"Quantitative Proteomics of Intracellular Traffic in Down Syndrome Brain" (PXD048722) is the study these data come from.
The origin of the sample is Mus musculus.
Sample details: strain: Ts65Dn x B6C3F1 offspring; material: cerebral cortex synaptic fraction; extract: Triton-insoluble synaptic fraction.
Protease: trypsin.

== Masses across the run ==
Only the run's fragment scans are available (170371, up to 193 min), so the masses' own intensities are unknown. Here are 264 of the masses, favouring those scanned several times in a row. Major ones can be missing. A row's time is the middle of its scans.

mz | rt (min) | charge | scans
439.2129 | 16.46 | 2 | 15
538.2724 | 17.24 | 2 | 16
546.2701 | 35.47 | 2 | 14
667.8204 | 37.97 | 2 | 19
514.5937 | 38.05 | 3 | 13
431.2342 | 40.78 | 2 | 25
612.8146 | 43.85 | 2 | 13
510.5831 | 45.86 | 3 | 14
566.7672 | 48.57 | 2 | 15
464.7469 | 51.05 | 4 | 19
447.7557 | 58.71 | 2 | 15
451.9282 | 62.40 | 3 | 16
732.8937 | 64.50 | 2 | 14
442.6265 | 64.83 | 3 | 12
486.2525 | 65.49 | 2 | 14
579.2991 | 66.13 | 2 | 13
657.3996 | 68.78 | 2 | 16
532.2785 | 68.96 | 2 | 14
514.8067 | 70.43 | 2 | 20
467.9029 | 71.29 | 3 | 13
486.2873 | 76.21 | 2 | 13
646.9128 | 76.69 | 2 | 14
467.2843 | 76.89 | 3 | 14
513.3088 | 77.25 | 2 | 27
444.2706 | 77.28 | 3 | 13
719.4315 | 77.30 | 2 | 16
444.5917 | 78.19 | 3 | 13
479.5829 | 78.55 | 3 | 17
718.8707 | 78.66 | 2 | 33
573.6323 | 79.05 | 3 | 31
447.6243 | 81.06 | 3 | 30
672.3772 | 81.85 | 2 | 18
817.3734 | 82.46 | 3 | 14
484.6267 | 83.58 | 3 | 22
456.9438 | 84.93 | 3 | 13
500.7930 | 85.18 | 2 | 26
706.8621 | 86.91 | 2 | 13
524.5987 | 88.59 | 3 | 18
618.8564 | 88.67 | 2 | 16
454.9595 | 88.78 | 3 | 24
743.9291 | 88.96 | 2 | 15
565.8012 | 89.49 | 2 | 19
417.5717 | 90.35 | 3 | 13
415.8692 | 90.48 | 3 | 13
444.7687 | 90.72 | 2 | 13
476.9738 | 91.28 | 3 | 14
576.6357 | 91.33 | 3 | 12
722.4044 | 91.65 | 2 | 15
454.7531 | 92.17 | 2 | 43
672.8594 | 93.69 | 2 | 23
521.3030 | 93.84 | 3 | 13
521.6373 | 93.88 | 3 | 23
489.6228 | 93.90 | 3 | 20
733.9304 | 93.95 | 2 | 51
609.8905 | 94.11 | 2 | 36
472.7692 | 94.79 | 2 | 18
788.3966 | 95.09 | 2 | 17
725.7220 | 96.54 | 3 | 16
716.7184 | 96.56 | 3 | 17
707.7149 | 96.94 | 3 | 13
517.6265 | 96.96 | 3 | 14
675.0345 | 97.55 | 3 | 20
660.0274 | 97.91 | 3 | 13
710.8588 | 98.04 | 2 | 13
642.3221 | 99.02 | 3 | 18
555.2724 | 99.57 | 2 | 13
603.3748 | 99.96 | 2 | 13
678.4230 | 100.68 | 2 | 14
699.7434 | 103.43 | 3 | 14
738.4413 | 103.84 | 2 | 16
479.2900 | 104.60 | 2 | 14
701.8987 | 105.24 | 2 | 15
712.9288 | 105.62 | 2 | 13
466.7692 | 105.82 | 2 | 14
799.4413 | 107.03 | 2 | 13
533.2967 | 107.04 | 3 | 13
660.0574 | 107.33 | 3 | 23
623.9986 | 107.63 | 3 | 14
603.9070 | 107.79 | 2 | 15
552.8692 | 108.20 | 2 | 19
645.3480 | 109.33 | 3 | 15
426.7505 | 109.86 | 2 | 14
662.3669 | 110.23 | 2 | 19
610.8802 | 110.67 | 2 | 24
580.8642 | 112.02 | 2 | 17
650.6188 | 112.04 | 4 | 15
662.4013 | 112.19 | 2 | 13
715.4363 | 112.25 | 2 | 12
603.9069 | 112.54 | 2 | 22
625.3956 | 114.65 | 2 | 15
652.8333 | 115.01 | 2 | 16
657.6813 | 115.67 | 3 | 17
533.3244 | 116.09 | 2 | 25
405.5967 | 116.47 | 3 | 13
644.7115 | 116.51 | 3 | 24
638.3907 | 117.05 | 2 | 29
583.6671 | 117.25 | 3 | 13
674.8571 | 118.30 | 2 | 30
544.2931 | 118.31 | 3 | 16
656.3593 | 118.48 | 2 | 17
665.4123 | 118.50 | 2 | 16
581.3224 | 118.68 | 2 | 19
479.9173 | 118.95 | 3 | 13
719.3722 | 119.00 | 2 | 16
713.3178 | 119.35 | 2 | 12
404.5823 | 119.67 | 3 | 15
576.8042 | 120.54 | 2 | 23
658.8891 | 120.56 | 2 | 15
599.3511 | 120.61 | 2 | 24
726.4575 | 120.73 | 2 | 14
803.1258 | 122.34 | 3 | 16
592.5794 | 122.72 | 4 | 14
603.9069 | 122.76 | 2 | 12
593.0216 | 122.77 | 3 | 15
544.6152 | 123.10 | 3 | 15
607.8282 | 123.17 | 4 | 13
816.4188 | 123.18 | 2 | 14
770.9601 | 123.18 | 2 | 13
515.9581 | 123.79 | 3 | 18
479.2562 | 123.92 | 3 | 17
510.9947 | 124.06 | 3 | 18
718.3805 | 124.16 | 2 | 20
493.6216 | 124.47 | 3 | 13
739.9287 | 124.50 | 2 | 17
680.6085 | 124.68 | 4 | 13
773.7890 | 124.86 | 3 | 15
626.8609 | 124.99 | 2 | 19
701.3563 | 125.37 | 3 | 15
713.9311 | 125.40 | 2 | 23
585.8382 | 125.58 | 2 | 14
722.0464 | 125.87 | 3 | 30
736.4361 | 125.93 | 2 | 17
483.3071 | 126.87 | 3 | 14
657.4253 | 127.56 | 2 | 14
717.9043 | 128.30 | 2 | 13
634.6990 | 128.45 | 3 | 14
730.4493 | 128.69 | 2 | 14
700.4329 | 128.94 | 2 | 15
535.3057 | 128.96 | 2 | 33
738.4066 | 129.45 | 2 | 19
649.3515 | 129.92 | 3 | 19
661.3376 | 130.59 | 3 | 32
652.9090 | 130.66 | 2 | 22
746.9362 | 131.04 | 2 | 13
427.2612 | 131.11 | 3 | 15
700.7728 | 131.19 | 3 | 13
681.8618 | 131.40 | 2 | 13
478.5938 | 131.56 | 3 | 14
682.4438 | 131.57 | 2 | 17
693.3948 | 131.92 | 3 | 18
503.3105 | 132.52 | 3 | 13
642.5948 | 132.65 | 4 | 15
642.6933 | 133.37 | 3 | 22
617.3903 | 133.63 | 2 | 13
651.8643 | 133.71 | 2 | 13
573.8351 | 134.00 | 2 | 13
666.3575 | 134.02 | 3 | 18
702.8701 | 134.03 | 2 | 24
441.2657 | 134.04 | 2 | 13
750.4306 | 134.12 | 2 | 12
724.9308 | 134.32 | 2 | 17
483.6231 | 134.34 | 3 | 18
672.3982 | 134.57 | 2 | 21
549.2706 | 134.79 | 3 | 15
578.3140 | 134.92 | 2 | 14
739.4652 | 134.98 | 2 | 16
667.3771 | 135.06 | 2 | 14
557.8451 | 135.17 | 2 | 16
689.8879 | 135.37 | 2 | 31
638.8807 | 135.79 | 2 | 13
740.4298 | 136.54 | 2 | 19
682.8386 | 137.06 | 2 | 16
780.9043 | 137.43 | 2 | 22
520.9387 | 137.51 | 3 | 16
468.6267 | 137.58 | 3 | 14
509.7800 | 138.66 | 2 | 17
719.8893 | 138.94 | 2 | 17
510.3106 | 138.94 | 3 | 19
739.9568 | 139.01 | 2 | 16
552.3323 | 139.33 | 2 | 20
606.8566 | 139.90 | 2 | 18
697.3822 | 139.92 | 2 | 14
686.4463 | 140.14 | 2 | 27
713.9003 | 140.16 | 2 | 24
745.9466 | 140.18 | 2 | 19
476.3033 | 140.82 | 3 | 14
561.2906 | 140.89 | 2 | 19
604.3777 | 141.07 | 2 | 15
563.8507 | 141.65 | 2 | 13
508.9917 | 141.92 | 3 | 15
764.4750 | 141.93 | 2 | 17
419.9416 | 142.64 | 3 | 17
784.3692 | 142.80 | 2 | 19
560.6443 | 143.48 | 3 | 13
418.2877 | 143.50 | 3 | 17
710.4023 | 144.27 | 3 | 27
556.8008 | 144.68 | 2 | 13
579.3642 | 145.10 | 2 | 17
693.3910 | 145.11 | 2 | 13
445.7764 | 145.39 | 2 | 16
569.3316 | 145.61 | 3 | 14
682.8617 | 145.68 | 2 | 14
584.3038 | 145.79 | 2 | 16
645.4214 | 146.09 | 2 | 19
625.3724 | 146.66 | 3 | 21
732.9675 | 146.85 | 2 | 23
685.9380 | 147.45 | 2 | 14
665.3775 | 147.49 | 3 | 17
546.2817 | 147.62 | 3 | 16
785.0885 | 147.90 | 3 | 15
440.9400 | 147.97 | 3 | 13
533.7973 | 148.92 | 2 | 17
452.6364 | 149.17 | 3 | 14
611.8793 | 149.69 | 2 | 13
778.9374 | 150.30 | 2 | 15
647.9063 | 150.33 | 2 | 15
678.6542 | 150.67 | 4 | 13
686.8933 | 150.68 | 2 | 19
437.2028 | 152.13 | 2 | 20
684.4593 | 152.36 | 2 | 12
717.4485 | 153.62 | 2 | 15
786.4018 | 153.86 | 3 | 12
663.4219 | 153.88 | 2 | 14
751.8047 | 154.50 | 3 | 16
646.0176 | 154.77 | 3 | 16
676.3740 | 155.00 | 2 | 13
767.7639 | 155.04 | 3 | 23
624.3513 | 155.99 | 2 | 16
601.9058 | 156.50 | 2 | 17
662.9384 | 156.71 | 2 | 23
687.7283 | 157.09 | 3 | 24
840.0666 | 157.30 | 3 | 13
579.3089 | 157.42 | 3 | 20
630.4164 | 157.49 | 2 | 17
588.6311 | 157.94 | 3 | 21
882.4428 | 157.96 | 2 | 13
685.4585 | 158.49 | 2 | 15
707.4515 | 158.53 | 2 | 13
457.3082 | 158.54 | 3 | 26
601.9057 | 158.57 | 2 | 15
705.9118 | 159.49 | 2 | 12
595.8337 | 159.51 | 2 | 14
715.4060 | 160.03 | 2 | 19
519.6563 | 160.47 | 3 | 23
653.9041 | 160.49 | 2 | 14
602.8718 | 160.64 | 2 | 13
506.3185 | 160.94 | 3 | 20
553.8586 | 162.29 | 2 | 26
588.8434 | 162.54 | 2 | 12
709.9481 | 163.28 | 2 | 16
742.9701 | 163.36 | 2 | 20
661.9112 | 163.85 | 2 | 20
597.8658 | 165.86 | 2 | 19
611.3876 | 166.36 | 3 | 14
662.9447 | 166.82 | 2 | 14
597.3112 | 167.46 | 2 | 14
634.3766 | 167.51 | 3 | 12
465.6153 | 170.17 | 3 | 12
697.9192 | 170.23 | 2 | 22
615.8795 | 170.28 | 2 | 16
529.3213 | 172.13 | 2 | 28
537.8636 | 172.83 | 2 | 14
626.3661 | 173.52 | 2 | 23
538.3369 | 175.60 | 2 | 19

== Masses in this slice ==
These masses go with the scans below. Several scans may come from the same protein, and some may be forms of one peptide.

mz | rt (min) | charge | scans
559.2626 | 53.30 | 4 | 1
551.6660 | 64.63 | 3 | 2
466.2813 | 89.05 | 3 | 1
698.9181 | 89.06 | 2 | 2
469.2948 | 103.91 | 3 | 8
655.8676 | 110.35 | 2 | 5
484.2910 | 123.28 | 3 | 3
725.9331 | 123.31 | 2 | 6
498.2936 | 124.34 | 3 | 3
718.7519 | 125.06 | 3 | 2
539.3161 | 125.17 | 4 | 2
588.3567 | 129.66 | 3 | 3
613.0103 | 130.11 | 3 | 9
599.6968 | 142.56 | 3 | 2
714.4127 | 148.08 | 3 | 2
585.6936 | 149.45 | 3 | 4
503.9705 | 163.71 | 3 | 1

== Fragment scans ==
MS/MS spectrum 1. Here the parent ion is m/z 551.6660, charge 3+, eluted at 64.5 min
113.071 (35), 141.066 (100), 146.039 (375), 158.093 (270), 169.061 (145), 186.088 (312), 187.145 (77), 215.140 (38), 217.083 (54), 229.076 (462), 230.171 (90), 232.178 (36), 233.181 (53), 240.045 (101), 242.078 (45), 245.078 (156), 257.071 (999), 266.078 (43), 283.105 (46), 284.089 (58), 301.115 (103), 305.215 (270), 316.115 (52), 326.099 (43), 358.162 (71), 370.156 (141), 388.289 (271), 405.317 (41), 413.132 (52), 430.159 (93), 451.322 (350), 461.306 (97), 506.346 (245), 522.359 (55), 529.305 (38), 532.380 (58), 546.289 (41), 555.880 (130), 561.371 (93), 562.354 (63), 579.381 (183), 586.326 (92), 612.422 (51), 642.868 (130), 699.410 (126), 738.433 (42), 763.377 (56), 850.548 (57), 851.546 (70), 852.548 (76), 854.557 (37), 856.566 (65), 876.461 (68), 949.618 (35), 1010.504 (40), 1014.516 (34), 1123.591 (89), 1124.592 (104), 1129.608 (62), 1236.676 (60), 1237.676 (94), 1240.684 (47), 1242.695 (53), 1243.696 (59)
Likeliest peptide: NADELVK[TMTpro]QK[TMTpro]
Posterior probability: 0.99
Source protein: T-complex protein 1 subunit alpha (Tcp1, P11983)
Identified fragments: 158.093 a2, 169.061 b2-17, 186.088 b2, 283.105 b3-18, 284.089 b3-17, 301.115 b3, 305.215 cleaved tag, 316.115 int(ADE), 358.162 int(DEL), 413.132 b4-17, 430.159 b4, 451.322 y1, 506.346 y3^2, 555.880 y4^2, 561.371 y2-18, 562.354 y2-17, 579.381 y2, 612.422 y5^2

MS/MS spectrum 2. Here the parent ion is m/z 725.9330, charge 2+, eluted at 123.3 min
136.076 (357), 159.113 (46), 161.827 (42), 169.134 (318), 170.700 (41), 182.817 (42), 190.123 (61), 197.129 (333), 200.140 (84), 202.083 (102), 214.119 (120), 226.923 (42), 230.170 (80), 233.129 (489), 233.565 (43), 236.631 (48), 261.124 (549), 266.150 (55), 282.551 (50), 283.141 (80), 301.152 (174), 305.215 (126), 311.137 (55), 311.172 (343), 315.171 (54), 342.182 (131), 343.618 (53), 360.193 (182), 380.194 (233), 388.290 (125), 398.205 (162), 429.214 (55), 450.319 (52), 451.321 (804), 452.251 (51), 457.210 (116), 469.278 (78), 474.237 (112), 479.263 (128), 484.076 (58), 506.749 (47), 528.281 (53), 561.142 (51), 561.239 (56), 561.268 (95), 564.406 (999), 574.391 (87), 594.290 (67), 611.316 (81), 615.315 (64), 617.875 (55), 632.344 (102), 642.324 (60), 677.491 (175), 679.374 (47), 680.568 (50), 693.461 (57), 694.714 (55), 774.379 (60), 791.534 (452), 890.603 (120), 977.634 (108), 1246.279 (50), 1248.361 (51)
Likeliest peptide: YPVNSVNILK[TMTpro]
Posterior probability: 0.99
Source protein: T-complex protein 1 subunit alpha (Tcp1, P11983)
Identified fragments: 136.076 Y immonium, 169.134 int(PV-28), 197.129 int(PV), 202.083 int(NS), 214.119 int(VN), 233.129 a2, 261.124 b2, 283.141 int(VNS-18), 301.152 int(VNS), 305.215 cleaved tag, 311.172 int(PVN), 342.182 b3-18, 360.193 b3, 398.205 int(PVNS), 451.321 y1, 457.210 b4-17, 474.237 b4, 561.268 b5, 564.406 y2, 611.316 int(PVNSVN), 642.324 b6-18, 677.491 y3, 774.379 b7, 791.534 y4, 890.603 y5, 977.634 y6

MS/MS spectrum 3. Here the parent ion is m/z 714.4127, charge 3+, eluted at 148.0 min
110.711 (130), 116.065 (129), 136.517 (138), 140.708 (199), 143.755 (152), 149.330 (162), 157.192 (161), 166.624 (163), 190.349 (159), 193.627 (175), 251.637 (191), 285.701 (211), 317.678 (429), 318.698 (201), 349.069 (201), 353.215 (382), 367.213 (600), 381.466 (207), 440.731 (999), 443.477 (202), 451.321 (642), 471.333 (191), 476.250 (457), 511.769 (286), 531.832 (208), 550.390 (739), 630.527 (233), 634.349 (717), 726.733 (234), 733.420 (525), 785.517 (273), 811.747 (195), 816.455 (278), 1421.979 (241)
Likeliest peptide: [TMTpro]-SQNVM[Oxidation]AAASIANIVK[TMTpro]
Posterior probability: 0.90
Source protein: T-complex protein 1 subunit alpha (Tcp1, P11983)
Identified fragments: 451.321 y1, 550.390 y2, 634.349 b3, 733.420 b4, 816.455 b5-64

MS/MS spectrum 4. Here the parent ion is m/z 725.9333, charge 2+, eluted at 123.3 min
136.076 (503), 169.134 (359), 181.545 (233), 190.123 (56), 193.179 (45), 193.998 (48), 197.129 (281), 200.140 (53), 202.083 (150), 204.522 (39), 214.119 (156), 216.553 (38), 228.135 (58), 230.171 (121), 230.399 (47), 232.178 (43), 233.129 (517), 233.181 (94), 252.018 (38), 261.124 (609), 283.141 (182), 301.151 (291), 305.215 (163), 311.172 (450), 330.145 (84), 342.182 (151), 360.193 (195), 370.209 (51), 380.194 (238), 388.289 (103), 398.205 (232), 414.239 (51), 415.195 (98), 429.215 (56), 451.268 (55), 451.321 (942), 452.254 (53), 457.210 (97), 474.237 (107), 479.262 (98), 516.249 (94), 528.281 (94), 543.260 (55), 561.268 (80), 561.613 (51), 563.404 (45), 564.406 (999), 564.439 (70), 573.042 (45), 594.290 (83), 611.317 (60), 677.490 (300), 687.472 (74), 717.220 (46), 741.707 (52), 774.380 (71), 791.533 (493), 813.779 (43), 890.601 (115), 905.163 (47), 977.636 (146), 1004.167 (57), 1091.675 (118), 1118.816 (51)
The same precursor as scan 2 and at about the same time. Shared peaks include scan 2's b5, b7, y1, y2, y3, y4, y5 and y6.
Likeliest peptide: YPVNSVNILK[TMTpro]
Posterior probability: 0.99
Source protein: T-complex protein 1 subunit alpha (Tcp1, P11983)
Identified fragments: 136.076 Y immonium, 169.134 int(PV-28), 197.129 int(PV), 200.140 int(NI-28), 202.083 int(NS), 214.119 int(VN), 228.135 int(NI), 233.129 a2, 261.124 b2, 283.141 int(VNS-18), 301.151 int(VNS), 305.215 cleaved tag, 311.172 int(PVN), 342.182 b3-18, 360.193 b3, 398.205 int(PVNS), 414.239 int(SVNI), 415.195 int(NSVN), 451.321 y1, 457.210 b4-17, 474.237 b4, 543.260 b5-18, 561.268 b5, 564.406 y2, 611.317 int(PVNSVN), 677.490 y3, 774.380 b7, 791.533 y4, 890.601 y5, 977.636 y6, 1091.675 y7

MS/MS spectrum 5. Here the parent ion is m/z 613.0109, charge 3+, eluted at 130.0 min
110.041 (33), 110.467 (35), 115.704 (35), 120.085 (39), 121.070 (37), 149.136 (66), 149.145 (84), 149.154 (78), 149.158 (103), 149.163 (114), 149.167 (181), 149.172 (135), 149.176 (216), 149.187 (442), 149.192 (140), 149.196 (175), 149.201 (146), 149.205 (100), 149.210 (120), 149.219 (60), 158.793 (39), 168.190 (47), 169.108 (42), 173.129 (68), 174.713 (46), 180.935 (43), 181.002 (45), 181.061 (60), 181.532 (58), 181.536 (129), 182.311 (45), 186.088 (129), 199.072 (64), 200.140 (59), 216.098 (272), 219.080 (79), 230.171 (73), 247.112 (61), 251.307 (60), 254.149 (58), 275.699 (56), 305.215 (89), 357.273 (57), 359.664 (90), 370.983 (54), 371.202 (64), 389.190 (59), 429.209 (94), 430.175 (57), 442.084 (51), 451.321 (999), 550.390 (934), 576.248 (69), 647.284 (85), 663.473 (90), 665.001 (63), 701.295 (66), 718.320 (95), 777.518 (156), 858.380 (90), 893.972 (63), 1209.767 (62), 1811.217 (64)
Relative to scan 3, this peptide measures about 304.21 Da lighter. Recurring here: that scan's y1 and y2. Moved by the same mass: scan 3's b4 to 429.209.
Likeliest peptide: SQNVM[Oxidation]AAASIANIVK[TMTpro]
Posterior probability: 0.99
Source protein: T-complex protein 1 subunit alpha (Tcp1, P11983)
Identified fragments: 186.088 int(AN), 199.072 b2-17, 216.098 b2, 219.080 int(M[Oxidation]A), 247.112 int(VM[Oxidation]), 275.699 y2^2, 305.215 cleaved tag, 389.190 int(VM[Oxidation]AA), 429.209 b4, 451.321 y1, 550.390 y2, 576.248 b5, 647.284 b6, 663.473 y3, 701.295 b7-17, 718.320 b7, 777.518 y4, 858.380 b9-18

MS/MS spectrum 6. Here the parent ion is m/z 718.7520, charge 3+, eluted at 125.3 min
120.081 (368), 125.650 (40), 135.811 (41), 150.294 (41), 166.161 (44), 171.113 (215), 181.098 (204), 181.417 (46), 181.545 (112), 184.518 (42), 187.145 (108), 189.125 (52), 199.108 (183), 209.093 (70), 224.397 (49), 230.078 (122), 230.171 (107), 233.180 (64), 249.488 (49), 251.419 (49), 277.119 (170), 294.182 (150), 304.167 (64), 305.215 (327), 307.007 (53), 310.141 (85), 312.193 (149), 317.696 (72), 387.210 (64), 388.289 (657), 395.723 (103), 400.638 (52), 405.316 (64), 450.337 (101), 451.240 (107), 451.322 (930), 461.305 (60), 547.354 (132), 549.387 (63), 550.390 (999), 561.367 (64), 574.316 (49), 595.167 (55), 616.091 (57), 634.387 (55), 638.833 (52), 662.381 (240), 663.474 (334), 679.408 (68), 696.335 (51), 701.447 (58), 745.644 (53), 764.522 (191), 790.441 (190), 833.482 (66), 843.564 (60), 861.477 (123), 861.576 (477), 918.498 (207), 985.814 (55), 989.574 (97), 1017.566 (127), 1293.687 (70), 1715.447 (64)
Likeliest peptide: DNK[TMTpro]QAGVFEPTIVK[TMTpro]
Posterior probability: 0.99
Source protein: T-complex protein 1 subunit alpha (Tcp1, P11983)
Identified fragments: 120.081 F immonium, 171.113 int(PT-28), 181.098 int(PT-18), 199.108 int(PT), 230.078 b2, 277.119 int(FE), 294.182 int(PTI-18), 304.167 int(GVF), 305.215 cleaved tag, 312.193 int(PTI), 387.210 b4-17^2, 395.723 b4^2, 451.240 b6-17^2, 451.322 y1, 547.354 int(NK[TMTpro]), 550.390 y2, 561.367 int(K[TMTpro]Q), 634.387 a3, 638.833 b9-17^2, 662.381 b3, 663.474 y3, 764.522 y4, 790.441 b4, 833.482 a5, 843.564 y5-18, 861.477 b5, 861.576 y5, 918.498 b6, 989.574 a7, 1017.566 b7, 1293.687 b9

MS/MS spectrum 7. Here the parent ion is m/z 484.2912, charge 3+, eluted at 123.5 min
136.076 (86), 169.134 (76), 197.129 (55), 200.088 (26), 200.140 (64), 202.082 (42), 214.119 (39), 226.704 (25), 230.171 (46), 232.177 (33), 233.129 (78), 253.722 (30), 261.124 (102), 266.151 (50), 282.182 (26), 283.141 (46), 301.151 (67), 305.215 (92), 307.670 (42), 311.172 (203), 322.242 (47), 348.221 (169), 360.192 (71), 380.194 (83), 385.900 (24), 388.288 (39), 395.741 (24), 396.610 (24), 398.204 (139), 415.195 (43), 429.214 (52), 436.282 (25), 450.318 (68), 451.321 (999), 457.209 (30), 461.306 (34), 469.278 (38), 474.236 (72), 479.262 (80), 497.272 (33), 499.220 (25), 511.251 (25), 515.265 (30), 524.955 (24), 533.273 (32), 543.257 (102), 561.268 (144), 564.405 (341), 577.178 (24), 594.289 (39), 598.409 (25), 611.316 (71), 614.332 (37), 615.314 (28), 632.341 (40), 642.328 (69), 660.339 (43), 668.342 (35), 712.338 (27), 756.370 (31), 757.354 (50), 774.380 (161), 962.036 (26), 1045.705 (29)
Same neutral mass as scan 4, in a different charge state and at about the same time. The peaks in common include scan 4's b2, b3, b4, b5, b7, y1 and y2.
Likeliest peptide: YPVNSVNILK[TMTpro]
Posterior probability: 0.99
Source protein: T-complex protein 1 subunit alpha (Tcp1, P11983)
Identified fragments: 136.076 Y immonium, 169.134 int(PV-28), 197.129 int(PV), 202.082 int(NS), 214.119 int(VN), 233.129 a2, 261.124 b2, 283.141 int(VNS-18), 301.151 int(VNS), 305.215 cleaved tag, 311.172 int(PVN), 360.192 b3, 398.204 int(PVNS), 415.195 int(NSVN), 451.321 y1, 457.209 b4-17, 474.236 b4, 497.272 int(PVNSV), 533.273 a5, 543.257 b5-18, 561.268 b5, 564.405 y2, 611.316 int(PVNSVN), 632.341 a6, 642.328 b6-18, 660.339 b6, 756.370 b7-18, 757.354 b7-17, 774.380 b7

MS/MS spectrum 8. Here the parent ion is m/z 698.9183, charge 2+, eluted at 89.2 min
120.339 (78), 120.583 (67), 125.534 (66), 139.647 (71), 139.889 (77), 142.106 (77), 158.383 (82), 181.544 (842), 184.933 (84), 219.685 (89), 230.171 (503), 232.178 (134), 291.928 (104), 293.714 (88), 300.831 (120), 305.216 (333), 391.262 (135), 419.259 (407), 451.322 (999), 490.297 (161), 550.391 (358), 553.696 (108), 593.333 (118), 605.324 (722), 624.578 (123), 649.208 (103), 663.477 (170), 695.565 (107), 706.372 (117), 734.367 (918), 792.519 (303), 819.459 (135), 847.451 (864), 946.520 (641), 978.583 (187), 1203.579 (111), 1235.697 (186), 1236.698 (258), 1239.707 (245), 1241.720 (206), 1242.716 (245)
Likeliest peptide: [TMTpro]-NADELVK[TMTpro]
Posterior probability: 0.99
Source protein: T-complex protein 1 subunit alpha (Tcp1, P11983)
Identified fragments: 305.216 cleaved tag, 391.262 a1, 419.259 b1, 451.322 y1, 490.297 b2, 550.391 y2, 605.324 b3, 663.477 y3, 706.372 a4, 734.367 b4, 792.519 y4, 819.459 a5, 847.451 b5, 946.520 b6, 978.583 y6

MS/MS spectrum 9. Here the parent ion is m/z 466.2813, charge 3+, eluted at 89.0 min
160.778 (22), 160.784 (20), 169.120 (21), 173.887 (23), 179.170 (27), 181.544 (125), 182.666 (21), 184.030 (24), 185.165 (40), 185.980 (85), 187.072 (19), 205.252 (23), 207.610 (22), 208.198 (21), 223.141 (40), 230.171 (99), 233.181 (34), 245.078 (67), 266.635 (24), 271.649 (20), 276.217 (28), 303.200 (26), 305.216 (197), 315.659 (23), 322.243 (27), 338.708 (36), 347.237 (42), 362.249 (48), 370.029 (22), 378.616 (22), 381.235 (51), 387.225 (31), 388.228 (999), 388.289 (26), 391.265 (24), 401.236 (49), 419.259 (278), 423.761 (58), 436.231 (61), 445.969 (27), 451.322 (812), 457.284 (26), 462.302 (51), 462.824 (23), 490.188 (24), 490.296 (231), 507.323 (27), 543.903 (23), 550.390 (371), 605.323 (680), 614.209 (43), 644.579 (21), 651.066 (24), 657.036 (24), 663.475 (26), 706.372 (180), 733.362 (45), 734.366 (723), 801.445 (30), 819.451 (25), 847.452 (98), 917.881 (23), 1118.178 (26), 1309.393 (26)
The same neutral mass as scan 8, at another charge and at about the same time. The peaks in common include that scan's b1, b2, b3, b4, b5, y1, y2 and y3.
Likeliest peptide: [TMTpro]-NADELVK[TMTpro]
Posterior probability: 0.98
Source protein: T-complex protein 1 subunit alpha (Tcp1, P11983)
Identified fragments: 187.072 int(AD), 245.078 int(DE), 305.216 cleaved tag, 391.265 a1, 419.259 b1, 451.322 y1, 462.302 a2, 490.296 b2, 550.390 y2, 605.323 b3, 663.475 y3, 706.372 a4, 734.366 b4, 819.451 a5, 847.452 b5

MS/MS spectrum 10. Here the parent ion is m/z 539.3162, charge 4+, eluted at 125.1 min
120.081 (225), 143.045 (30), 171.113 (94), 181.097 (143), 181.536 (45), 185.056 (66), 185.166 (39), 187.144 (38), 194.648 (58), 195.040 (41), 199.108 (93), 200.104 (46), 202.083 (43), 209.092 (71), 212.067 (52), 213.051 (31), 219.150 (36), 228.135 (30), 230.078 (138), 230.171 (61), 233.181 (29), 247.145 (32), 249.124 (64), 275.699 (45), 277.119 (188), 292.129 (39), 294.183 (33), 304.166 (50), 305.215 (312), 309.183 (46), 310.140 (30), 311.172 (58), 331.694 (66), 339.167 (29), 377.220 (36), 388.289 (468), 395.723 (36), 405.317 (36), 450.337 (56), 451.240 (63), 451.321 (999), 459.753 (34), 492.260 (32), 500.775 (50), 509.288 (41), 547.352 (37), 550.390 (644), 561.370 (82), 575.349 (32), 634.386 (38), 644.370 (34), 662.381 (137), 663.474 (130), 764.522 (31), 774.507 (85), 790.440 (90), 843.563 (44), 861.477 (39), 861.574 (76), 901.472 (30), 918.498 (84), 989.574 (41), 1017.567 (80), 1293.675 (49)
The same neutral mass as scan 6, at another charge and at about the same time. The peaks in common include that scan's b6, b7, b9, y1, y2, y3, y4 and y5.
Likeliest peptide: DNK[TMTpro]QAGVFEPTIVK[TMTpro]
Posterior probability: 0.99
Source protein: T-complex protein 1 subunit alpha (Tcp1, P11983)
Identified fragments: 120.081 F immonium, 171.113 int(PT-28), 181.097 int(PT-18), 199.108 int(PT), 200.104 int(QA), 202.083 a2, 212.067 b2-18, 213.051 b2-17, 219.150 int(VF-28), 228.135 int(AGV), 230.078 b2, 247.145 int(VF), 249.124 int(FE-28), 275.699 y2^2, 277.119 int(FE), 304.166 int(GVF), 305.215 cleaved tag, 331.694 b3^2, 395.723 b4^2, 451.240 b6-17^2, 451.321 y1, 459.753 b6^2, 500.775 b7-17^2, 509.288 b7^2, 547.352 int(NK[TMTpro]), 550.390 y2, 561.370 int(K[TMTpro]Q), 634.386 a3, 644.370 b3-18, 662.381 b3, 663.474 y3, 764.522 y4, 790.440 b4, 843.563 y5-18, 861.477 b5, 861.574 y5, 901.472 b6-17, 918.498 b6, 989.574 a7, 1017.567 b7, 1293.675 b9

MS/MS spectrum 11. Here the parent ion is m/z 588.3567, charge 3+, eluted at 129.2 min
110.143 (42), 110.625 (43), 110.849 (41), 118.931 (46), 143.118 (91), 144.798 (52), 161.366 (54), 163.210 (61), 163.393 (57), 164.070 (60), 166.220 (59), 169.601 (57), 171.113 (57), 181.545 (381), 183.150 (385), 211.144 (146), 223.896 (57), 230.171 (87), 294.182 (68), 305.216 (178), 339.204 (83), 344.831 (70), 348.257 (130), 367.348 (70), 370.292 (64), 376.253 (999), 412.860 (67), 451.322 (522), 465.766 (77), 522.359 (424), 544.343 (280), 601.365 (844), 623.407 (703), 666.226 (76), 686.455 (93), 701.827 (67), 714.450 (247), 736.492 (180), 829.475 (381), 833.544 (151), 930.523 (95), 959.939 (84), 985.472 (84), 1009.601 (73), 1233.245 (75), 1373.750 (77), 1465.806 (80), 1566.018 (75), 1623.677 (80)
Likeliest peptide: [TMTpro]-APAGIDTPLTAK[TMTpro]
Posterior probability: 0.99
Source protein: Large ribosomal subunit protein mL41 (Mrpl41, Q9CQN7)
Identified fragments: 143.118 int(GI-28), 171.113 int(GI), 183.150 int(PL-28), 211.144 int(PL), 305.216 cleaved tag, 339.204 int(PAGI), 348.257 a1, 376.253 b1, 451.322 y1, 522.359 y2, 544.343 b3, 601.365 b4, 623.407 y3, 686.455 a5, 714.450 b5, 736.492 y4, 829.475 b6, 833.544 y5, 930.523 b7

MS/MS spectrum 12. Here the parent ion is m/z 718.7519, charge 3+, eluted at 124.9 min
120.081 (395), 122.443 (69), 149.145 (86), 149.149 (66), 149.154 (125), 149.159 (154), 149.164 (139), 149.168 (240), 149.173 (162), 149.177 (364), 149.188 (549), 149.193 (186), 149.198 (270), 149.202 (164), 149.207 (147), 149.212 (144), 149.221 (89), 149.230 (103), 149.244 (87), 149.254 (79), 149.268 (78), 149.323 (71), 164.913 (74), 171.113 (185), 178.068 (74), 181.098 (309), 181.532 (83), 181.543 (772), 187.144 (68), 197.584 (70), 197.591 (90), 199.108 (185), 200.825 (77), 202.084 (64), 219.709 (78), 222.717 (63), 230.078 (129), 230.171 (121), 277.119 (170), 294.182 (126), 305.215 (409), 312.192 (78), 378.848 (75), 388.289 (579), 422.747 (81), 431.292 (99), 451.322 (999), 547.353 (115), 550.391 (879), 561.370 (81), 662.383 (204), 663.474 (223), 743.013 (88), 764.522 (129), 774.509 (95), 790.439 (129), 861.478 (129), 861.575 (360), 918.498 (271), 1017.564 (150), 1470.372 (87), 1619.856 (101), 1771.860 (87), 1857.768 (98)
The same precursor as scan 6 and at about the same time. Recurring here: that scan's b5, b6, b7, y1, y2, y3, y4 and y5.
Likeliest peptide: DNK[TMTpro]QAGVFEPTIVK[TMTpro]
Posterior probability: 0.99
Source protein: T-complex protein 1 subunit alpha (Tcp1, P11983)
Identified fragments: 120.081 F immonium, 202.084 a2, 230.078 b2, 294.182 int(PTI-18), 305.215 cleaved tag, 312.192 int(PTI), 431.292 y5^2, 451.322 y1, 550.391 y2, 662.383 b3, 663.474 y3, 764.522 y4, 790.439 b4, 861.478 b5, 861.575 y5, 918.498 b6, 1017.564 b7

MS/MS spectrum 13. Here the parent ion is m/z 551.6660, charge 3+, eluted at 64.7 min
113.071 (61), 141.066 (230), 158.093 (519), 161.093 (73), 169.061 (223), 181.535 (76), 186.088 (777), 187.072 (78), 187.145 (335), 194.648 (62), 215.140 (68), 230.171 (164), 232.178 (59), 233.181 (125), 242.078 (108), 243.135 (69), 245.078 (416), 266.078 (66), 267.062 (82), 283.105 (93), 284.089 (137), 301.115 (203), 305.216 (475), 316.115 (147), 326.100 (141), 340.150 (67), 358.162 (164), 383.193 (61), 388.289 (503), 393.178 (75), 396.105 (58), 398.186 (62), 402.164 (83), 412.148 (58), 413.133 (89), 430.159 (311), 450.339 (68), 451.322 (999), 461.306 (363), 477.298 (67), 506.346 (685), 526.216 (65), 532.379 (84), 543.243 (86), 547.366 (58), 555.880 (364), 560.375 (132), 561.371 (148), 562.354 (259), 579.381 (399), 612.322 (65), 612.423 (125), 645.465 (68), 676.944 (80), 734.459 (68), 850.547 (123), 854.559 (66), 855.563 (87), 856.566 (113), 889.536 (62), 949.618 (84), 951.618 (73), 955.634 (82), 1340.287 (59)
The same precursor as scan 1 and at about the same time. Recurring here: that scan's b2, b3, b4, y1, y2, y3^2, y4^2 and y5^2.
Likeliest peptide: NADELVK[TMTpro]QK[TMTpro]
Posterior probability: 0.99
Source protein: T-complex protein 1 subunit alpha (Tcp1, P11983)
Identified fragments: 158.093 a2, 169.061 b2-17, 186.088 b2, 187.072 int(AD), 215.140 int(EL-28), 243.135 int(EL), 245.078 int(DE), 283.105 b3-18, 284.089 b3-17, 301.115 b3, 305.216 cleaved tag, 316.115 int(ADE), 340.150 int(DEL-18), 358.162 int(DEL), 402.164 a4, 412.148 b4-18, 413.133 b4-17, 430.159 b4, 451.322 y1, 506.346 y3^2, 526.216 b5-17, 532.379 int(VK[TMTpro]), 543.243 b5, 547.366 y4-17^2, 555.880 y4^2, 561.371 y2-18, 562.354 y2-17, 579.381 y2, 612.423 y5^2, 645.465 int(LVK[TMTpro]), 676.944 y6^2, 734.459 y7^2

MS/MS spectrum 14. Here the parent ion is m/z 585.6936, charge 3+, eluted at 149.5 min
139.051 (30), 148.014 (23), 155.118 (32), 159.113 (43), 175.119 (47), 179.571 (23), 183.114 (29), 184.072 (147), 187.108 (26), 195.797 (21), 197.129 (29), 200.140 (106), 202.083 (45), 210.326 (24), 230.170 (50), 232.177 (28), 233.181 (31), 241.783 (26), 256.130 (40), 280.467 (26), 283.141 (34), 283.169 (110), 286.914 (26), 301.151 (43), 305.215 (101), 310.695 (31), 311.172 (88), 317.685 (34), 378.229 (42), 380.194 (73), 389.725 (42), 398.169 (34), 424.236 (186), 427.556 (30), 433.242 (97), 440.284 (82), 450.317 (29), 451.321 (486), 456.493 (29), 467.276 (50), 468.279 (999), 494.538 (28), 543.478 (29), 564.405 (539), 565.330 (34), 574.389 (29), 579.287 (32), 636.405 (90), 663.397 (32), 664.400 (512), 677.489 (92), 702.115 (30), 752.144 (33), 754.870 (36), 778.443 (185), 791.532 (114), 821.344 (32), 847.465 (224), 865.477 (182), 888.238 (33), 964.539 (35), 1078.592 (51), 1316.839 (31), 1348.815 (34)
Relative to scan 4, this peptide measures about 304.21 Da heavier. The peaks in common include scan 4's y1, y2, y3 and y4. Moved by the same mass: scan 4's b2 to 565.330, b3 to 664.400, b4 to 778.443, b5 to 865.477, b7 to 1078.592.
Likeliest peptide: [TMTpro]-YPVNSVNILK[TMTpro]
Posterior probability: 0.99
Source protein: T-complex protein 1 subunit alpha (Tcp1, P11983)
Identified fragments: 159.113 int(SV-28), 184.072 int(NS-18), 187.108 int(SV), 197.129 int(PV), 202.083 int(NS), 283.141 int(VNS-18), 301.151 int(VNS), 305.215 cleaved tag, 311.172 int(PVN), 440.284 a1, 451.321 y1, 468.279 b1, 564.405 y2, 565.330 b2, 636.405 a3, 664.400 b3, 677.489 y3, 778.443 b4, 791.532 y4, 847.465 b5-18, 865.477 b5, 964.539 b6, 1078.592 b7

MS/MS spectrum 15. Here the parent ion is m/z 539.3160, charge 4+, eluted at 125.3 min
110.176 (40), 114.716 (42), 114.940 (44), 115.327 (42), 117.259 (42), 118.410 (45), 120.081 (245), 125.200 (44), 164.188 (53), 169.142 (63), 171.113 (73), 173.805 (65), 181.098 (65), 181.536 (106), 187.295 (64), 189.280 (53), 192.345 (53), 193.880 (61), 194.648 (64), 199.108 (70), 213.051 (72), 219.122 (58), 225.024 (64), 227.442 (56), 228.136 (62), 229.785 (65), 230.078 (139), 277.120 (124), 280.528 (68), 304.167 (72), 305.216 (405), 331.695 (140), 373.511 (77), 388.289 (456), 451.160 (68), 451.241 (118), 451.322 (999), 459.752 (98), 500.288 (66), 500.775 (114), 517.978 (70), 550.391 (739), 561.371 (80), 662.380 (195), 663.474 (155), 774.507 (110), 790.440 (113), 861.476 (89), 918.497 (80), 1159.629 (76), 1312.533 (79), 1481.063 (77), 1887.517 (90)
Same neutral mass as scan 6, at another charge and at about the same time. The peaks in common include scan 6's b2, b3, b4, b5, b6, y1, y2 and y3.
Likeliest peptide: DNK[TMTpro]QAGVFEPTIVK[TMTpro]
Posterior probability: 0.99
Source protein: T-complex protein 1 subunit alpha (Tcp1, P11983)
Identified fragments: 120.081 F immonium, 171.113 int(PT-28), 181.098 int(PT-18), 199.108 int(PT), 213.051 b2-17, 228.136 int(AGV), 230.078 b2, 277.120 int(FE), 304.167 int(GVF), 305.216 cleaved tag, 331.695 b3^2, 451.241 b6-17^2, 451.322 y1, 459.752 b6^2, 500.775 b7-17^2, 550.391 y2, 561.371 int(K[TMTpro]Q), 662.380 b3, 663.474 y3, 790.440 b4, 861.476 b5, 918.497 b6

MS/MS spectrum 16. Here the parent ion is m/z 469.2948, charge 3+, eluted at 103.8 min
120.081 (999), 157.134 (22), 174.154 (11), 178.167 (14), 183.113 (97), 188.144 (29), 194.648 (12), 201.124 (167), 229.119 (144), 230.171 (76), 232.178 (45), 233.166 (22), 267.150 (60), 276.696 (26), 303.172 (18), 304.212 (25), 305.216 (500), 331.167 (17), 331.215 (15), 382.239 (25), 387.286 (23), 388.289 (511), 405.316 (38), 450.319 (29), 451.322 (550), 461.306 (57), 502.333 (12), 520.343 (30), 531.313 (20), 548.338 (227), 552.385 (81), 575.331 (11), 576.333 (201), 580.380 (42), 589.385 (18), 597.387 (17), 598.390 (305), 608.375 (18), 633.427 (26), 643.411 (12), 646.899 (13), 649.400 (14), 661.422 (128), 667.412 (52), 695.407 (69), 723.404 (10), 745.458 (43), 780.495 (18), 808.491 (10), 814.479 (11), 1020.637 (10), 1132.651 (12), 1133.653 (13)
Likeliest peptide: [TMTpro]-AVSVFFK[TMTpro]
Posterior probability: 0.85
Source protein: Monocarboxylate transporter 4 (Slc16a3, P57787)
Identified fragments: 120.081 F immonium, 305.216 cleaved tag, 451.322 y1, 580.380 y2-18, 598.390 y2, 633.427 a4, 643.411 b4-18, 661.422 b4, 745.458 y3, 780.495 a5, 808.491 b5

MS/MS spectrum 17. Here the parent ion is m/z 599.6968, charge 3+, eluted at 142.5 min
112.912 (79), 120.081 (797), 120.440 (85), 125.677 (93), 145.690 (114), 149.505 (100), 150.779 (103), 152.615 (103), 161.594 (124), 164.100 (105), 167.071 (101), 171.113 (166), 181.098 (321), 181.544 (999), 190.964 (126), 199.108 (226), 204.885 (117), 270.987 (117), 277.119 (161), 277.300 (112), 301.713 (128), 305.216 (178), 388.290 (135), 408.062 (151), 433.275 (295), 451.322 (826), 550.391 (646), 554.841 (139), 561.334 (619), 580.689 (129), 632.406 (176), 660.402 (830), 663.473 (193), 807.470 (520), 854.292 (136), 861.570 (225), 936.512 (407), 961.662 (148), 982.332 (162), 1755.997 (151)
Relative to scan 12, this peptide measures about 357.17 Da lighter. The peaks in common include scan 12's y1, y2, y3 and y5. Shifted by that mass: scan 12's b4 to 433.275 (b1 here), b6 to 561.334 (b3 here), b7 to 660.402 (b4 here).
Likeliest peptide: [TMTpro]-QAGVFEPTIVK[TMTpro]
Posterior probability: 0.99
Source protein: T-complex protein 1 subunit alpha (Tcp1, P11983)
Identified fragments: 120.081 F immonium, 171.113 int(PT-28), 181.098 int(PT-18), 199.108 int(PT), 277.119 int(FE), 305.216 cleaved tag, 433.275 b1, 451.322 y1, 550.391 y2, 561.334 b3, 632.406 a4, 660.402 b4, 663.473 y3, 807.470 b5, 861.570 y5, 936.512 b6

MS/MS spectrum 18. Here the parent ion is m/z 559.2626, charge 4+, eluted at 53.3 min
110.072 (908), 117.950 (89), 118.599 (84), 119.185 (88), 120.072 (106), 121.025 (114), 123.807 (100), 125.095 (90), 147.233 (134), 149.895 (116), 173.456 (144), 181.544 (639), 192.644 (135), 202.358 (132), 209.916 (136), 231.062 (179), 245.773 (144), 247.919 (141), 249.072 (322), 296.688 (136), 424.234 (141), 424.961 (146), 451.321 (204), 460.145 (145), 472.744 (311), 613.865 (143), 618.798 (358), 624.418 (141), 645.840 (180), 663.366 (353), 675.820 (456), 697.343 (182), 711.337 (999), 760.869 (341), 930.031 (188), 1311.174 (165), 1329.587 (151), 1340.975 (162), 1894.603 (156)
Likeliest peptide: DDK[TMTpro]HGSYENAVHSGALDD
Posterior probability: 0.90
Source protein: T-complex protein 1 subunit alpha (Tcp1, P11983)
Identified fragments: 110.072 H immonium, 231.062 b2, 249.072 y2, 472.744 b6^2, 618.798 b8^2, 663.366 b3, 675.820 b9^2, 711.337 b10^2, 760.869 b11^2

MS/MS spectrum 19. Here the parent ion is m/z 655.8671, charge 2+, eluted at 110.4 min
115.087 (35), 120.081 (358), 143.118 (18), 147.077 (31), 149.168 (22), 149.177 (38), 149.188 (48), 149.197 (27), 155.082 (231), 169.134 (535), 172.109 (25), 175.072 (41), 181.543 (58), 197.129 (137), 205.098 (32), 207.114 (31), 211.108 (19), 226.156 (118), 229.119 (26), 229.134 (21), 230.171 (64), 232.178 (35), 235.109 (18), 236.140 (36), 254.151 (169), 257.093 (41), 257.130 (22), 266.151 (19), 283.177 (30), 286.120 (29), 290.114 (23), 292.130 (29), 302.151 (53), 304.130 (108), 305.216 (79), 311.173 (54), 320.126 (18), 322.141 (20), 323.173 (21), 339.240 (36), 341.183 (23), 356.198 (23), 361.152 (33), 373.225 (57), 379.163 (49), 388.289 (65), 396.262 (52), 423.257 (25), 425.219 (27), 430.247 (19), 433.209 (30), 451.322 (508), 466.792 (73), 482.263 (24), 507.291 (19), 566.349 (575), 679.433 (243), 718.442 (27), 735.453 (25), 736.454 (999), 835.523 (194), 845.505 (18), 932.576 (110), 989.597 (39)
Likeliest peptide: SSFGPVGLDK[TMTpro]
Posterior probability: 0.99
Source protein: T-complex protein 1 subunit alpha (Tcp1, P11983)
Identified fragments: 120.081 F immonium, 147.077 a2, 155.082 int(GP), 169.134 int(PV-28), 175.072 b2, 197.129 int(PV), 205.098 int(FG), 207.114 int(SF-28), 229.119 int(LD), 235.109 int(SF), 254.151 int(GPV), 292.130 int(SFG), 302.151 int(FGP), 304.130 b3-18, 305.216 cleaved tag, 311.173 int(GPVG), 322.141 b3, 361.152 b4-18, 379.163 b4, 451.322 y1, 466.792 y6^2, 482.263 int(PVGLD), 566.349 y2, 679.433 y3, 718.442 y4-18, 736.454 y4, 835.523 y5, 932.576 y6, 989.597 y7

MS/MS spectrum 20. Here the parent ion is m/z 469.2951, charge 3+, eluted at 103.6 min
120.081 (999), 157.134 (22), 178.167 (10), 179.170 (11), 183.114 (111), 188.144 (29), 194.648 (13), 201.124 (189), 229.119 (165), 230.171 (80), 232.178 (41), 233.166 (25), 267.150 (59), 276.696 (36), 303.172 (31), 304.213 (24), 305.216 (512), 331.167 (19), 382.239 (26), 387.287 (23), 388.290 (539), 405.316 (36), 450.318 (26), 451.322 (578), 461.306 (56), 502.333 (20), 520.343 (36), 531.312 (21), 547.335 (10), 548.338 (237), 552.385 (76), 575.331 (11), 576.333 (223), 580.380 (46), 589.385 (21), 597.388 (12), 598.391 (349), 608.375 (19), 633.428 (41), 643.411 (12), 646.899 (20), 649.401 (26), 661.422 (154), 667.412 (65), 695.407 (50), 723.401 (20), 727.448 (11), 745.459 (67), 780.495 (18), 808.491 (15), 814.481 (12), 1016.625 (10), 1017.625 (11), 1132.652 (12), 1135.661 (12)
Same precursor as scan 16 and at about the same time. Shared peaks include scan 16's b4, b5, y1, y2 and y3.
Likeliest peptide: [TMTpro]-AVSVFFK[TMTpro]
Posterior probability: 0.85
Source protein: Monocarboxylate transporter 4 (Slc16a3, P57787)
Identified fragments: 120.081 F immonium, 305.216 cleaved tag, 451.322 y1, 580.380 y2-18, 598.391 y2, 633.428 a4, 643.411 b4-18, 661.422 b4, 727.448 y3-18, 745.459 y3, 780.495 a5, 808.491 b5

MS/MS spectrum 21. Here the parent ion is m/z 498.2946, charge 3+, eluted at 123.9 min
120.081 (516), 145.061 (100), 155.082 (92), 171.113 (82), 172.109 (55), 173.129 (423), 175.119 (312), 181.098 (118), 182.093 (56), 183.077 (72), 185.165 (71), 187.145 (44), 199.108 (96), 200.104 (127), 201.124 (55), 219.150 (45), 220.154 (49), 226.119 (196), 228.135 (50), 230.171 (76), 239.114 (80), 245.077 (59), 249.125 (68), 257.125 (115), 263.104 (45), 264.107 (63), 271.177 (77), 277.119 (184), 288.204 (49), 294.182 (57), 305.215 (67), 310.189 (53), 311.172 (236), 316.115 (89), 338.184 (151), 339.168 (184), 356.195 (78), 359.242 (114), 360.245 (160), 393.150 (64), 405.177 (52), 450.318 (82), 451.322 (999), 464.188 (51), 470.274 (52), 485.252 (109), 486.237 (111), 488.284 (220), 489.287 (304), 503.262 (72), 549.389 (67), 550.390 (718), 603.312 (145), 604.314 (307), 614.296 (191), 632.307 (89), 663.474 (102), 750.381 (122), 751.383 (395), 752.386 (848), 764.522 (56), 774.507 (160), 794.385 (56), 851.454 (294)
Compared with scan 17, this peptide measures about 304.21 Da lighter. Recurring here: that scan's y1, y2 and y3. Shifted by that mass: that scan's b3 to 257.125, b4 to 356.195, b5 to 503.262, b6 to 632.307.
Likeliest peptide: QAGVFEPTIVK[TMTpro]
Posterior probability: 0.99
Source protein: T-complex protein 1 subunit alpha (Tcp1, P11983)
Identified fragments: 120.081 F immonium, 172.109 a2, 182.093 b2-18, 183.077 b2-17, 200.104 b2, 228.135 int(AGV), 239.114 b3-18, 257.125 b3, 305.215 cleaved tag, 338.184 b4-18, 339.168 b4-17, 356.195 b4, 451.322 y1, 485.252 b5-18, 486.237 b5-17, 503.262 b5, 550.390 y2, 604.314 a6, 614.296 b6-18, 632.307 b6, 663.474 y3, 764.522 y4

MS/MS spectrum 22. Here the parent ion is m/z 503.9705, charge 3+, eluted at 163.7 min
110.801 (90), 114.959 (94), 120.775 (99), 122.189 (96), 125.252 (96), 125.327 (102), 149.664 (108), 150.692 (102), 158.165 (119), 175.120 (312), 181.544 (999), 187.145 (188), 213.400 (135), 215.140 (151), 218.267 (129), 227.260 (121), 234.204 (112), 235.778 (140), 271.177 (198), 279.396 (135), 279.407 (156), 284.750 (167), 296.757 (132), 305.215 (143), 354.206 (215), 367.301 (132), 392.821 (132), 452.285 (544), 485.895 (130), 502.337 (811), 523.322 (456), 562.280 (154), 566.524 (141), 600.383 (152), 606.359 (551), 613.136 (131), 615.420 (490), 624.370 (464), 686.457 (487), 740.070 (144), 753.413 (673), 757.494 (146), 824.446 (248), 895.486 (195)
Likeliest peptide: [TMTpro]-FATEAAITILR
Posterior probability: 0.99
Source protein: T-complex protein 1 subunit alpha (Tcp1, P11983)
Identified fragments: 175.120 y1, 187.145 int(IT-28), 215.140 int(IT), 271.177 y2-17, 305.215 cleaved tag, 452.285 b1, 502.337 y4, 523.322 b2, 606.359 b3-18, 615.420 y5, 624.370 b3, 686.457 y6, 753.413 b4, 757.494 y7, 824.446 b5, 895.486 b6

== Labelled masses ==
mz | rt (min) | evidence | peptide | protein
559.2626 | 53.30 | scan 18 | DDK[TMTpro]HGSYENAVHSGALDD | Tcp1
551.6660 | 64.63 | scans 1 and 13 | NADELVK[TMTpro]QK[TMTpro] | Tcp1
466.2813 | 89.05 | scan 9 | [TMTpro]-NADELVK[TMTpro] | Tcp1
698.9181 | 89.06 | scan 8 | [TMTpro]-NADELVK[TMTpro] | Tcp1
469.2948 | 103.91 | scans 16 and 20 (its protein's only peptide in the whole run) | [TMTpro]-AVSVFFK[TMTpro] | Slc16a3 (rests on one peptide)
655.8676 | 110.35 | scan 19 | SSFGPVGLDK[TMTpro] | Tcp1
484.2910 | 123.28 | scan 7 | YPVNSVNILK[TMTpro] | Tcp1
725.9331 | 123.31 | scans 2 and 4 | YPVNSVNILK[TMTpro] | Tcp1
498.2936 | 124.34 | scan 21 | QAGVFEPTIVK[TMTpro] | Tcp1
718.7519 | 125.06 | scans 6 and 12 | DNK[TMTpro]QAGVFEPTIVK[TMTpro] | Tcp1
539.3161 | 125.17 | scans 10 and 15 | DNK[TMTpro]QAGVFEPTIVK[TMTpro] | Tcp1
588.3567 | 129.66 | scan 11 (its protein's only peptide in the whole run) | [TMTpro]-APAGIDTPLTAK[TMTpro] | Mrpl41 (rests on one peptide)
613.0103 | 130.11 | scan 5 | SQNVM[Oxidation]AAASIANIVK[TMTpro] | Tcp1
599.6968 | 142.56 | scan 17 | [TMTpro]-QAGVFEPTIVK[TMTpro] | Tcp1
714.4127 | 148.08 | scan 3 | [TMTpro]-SQNVM[Oxidation]AAASIANIVK[TMTpro] | Tcp1
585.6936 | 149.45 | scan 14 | [TMTpro]-YPVNSVNILK[TMTpro] | Tcp1
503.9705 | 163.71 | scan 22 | [TMTpro]-FATEAAITILR | Tcp1

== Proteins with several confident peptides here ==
- Scans 1, 2, 3, 4, 5, 6, 7, 8, 9, 10, 12, 13, 14, 15, 17, 18, 19, 21 and 22: 9 peptides of T-complex protein 1 subunit alpha (Tcp1, P11983). These scans cover residues 19-43, 103-111, 190-199, 497-510, 516-526 and 539-556 of its 556 residues.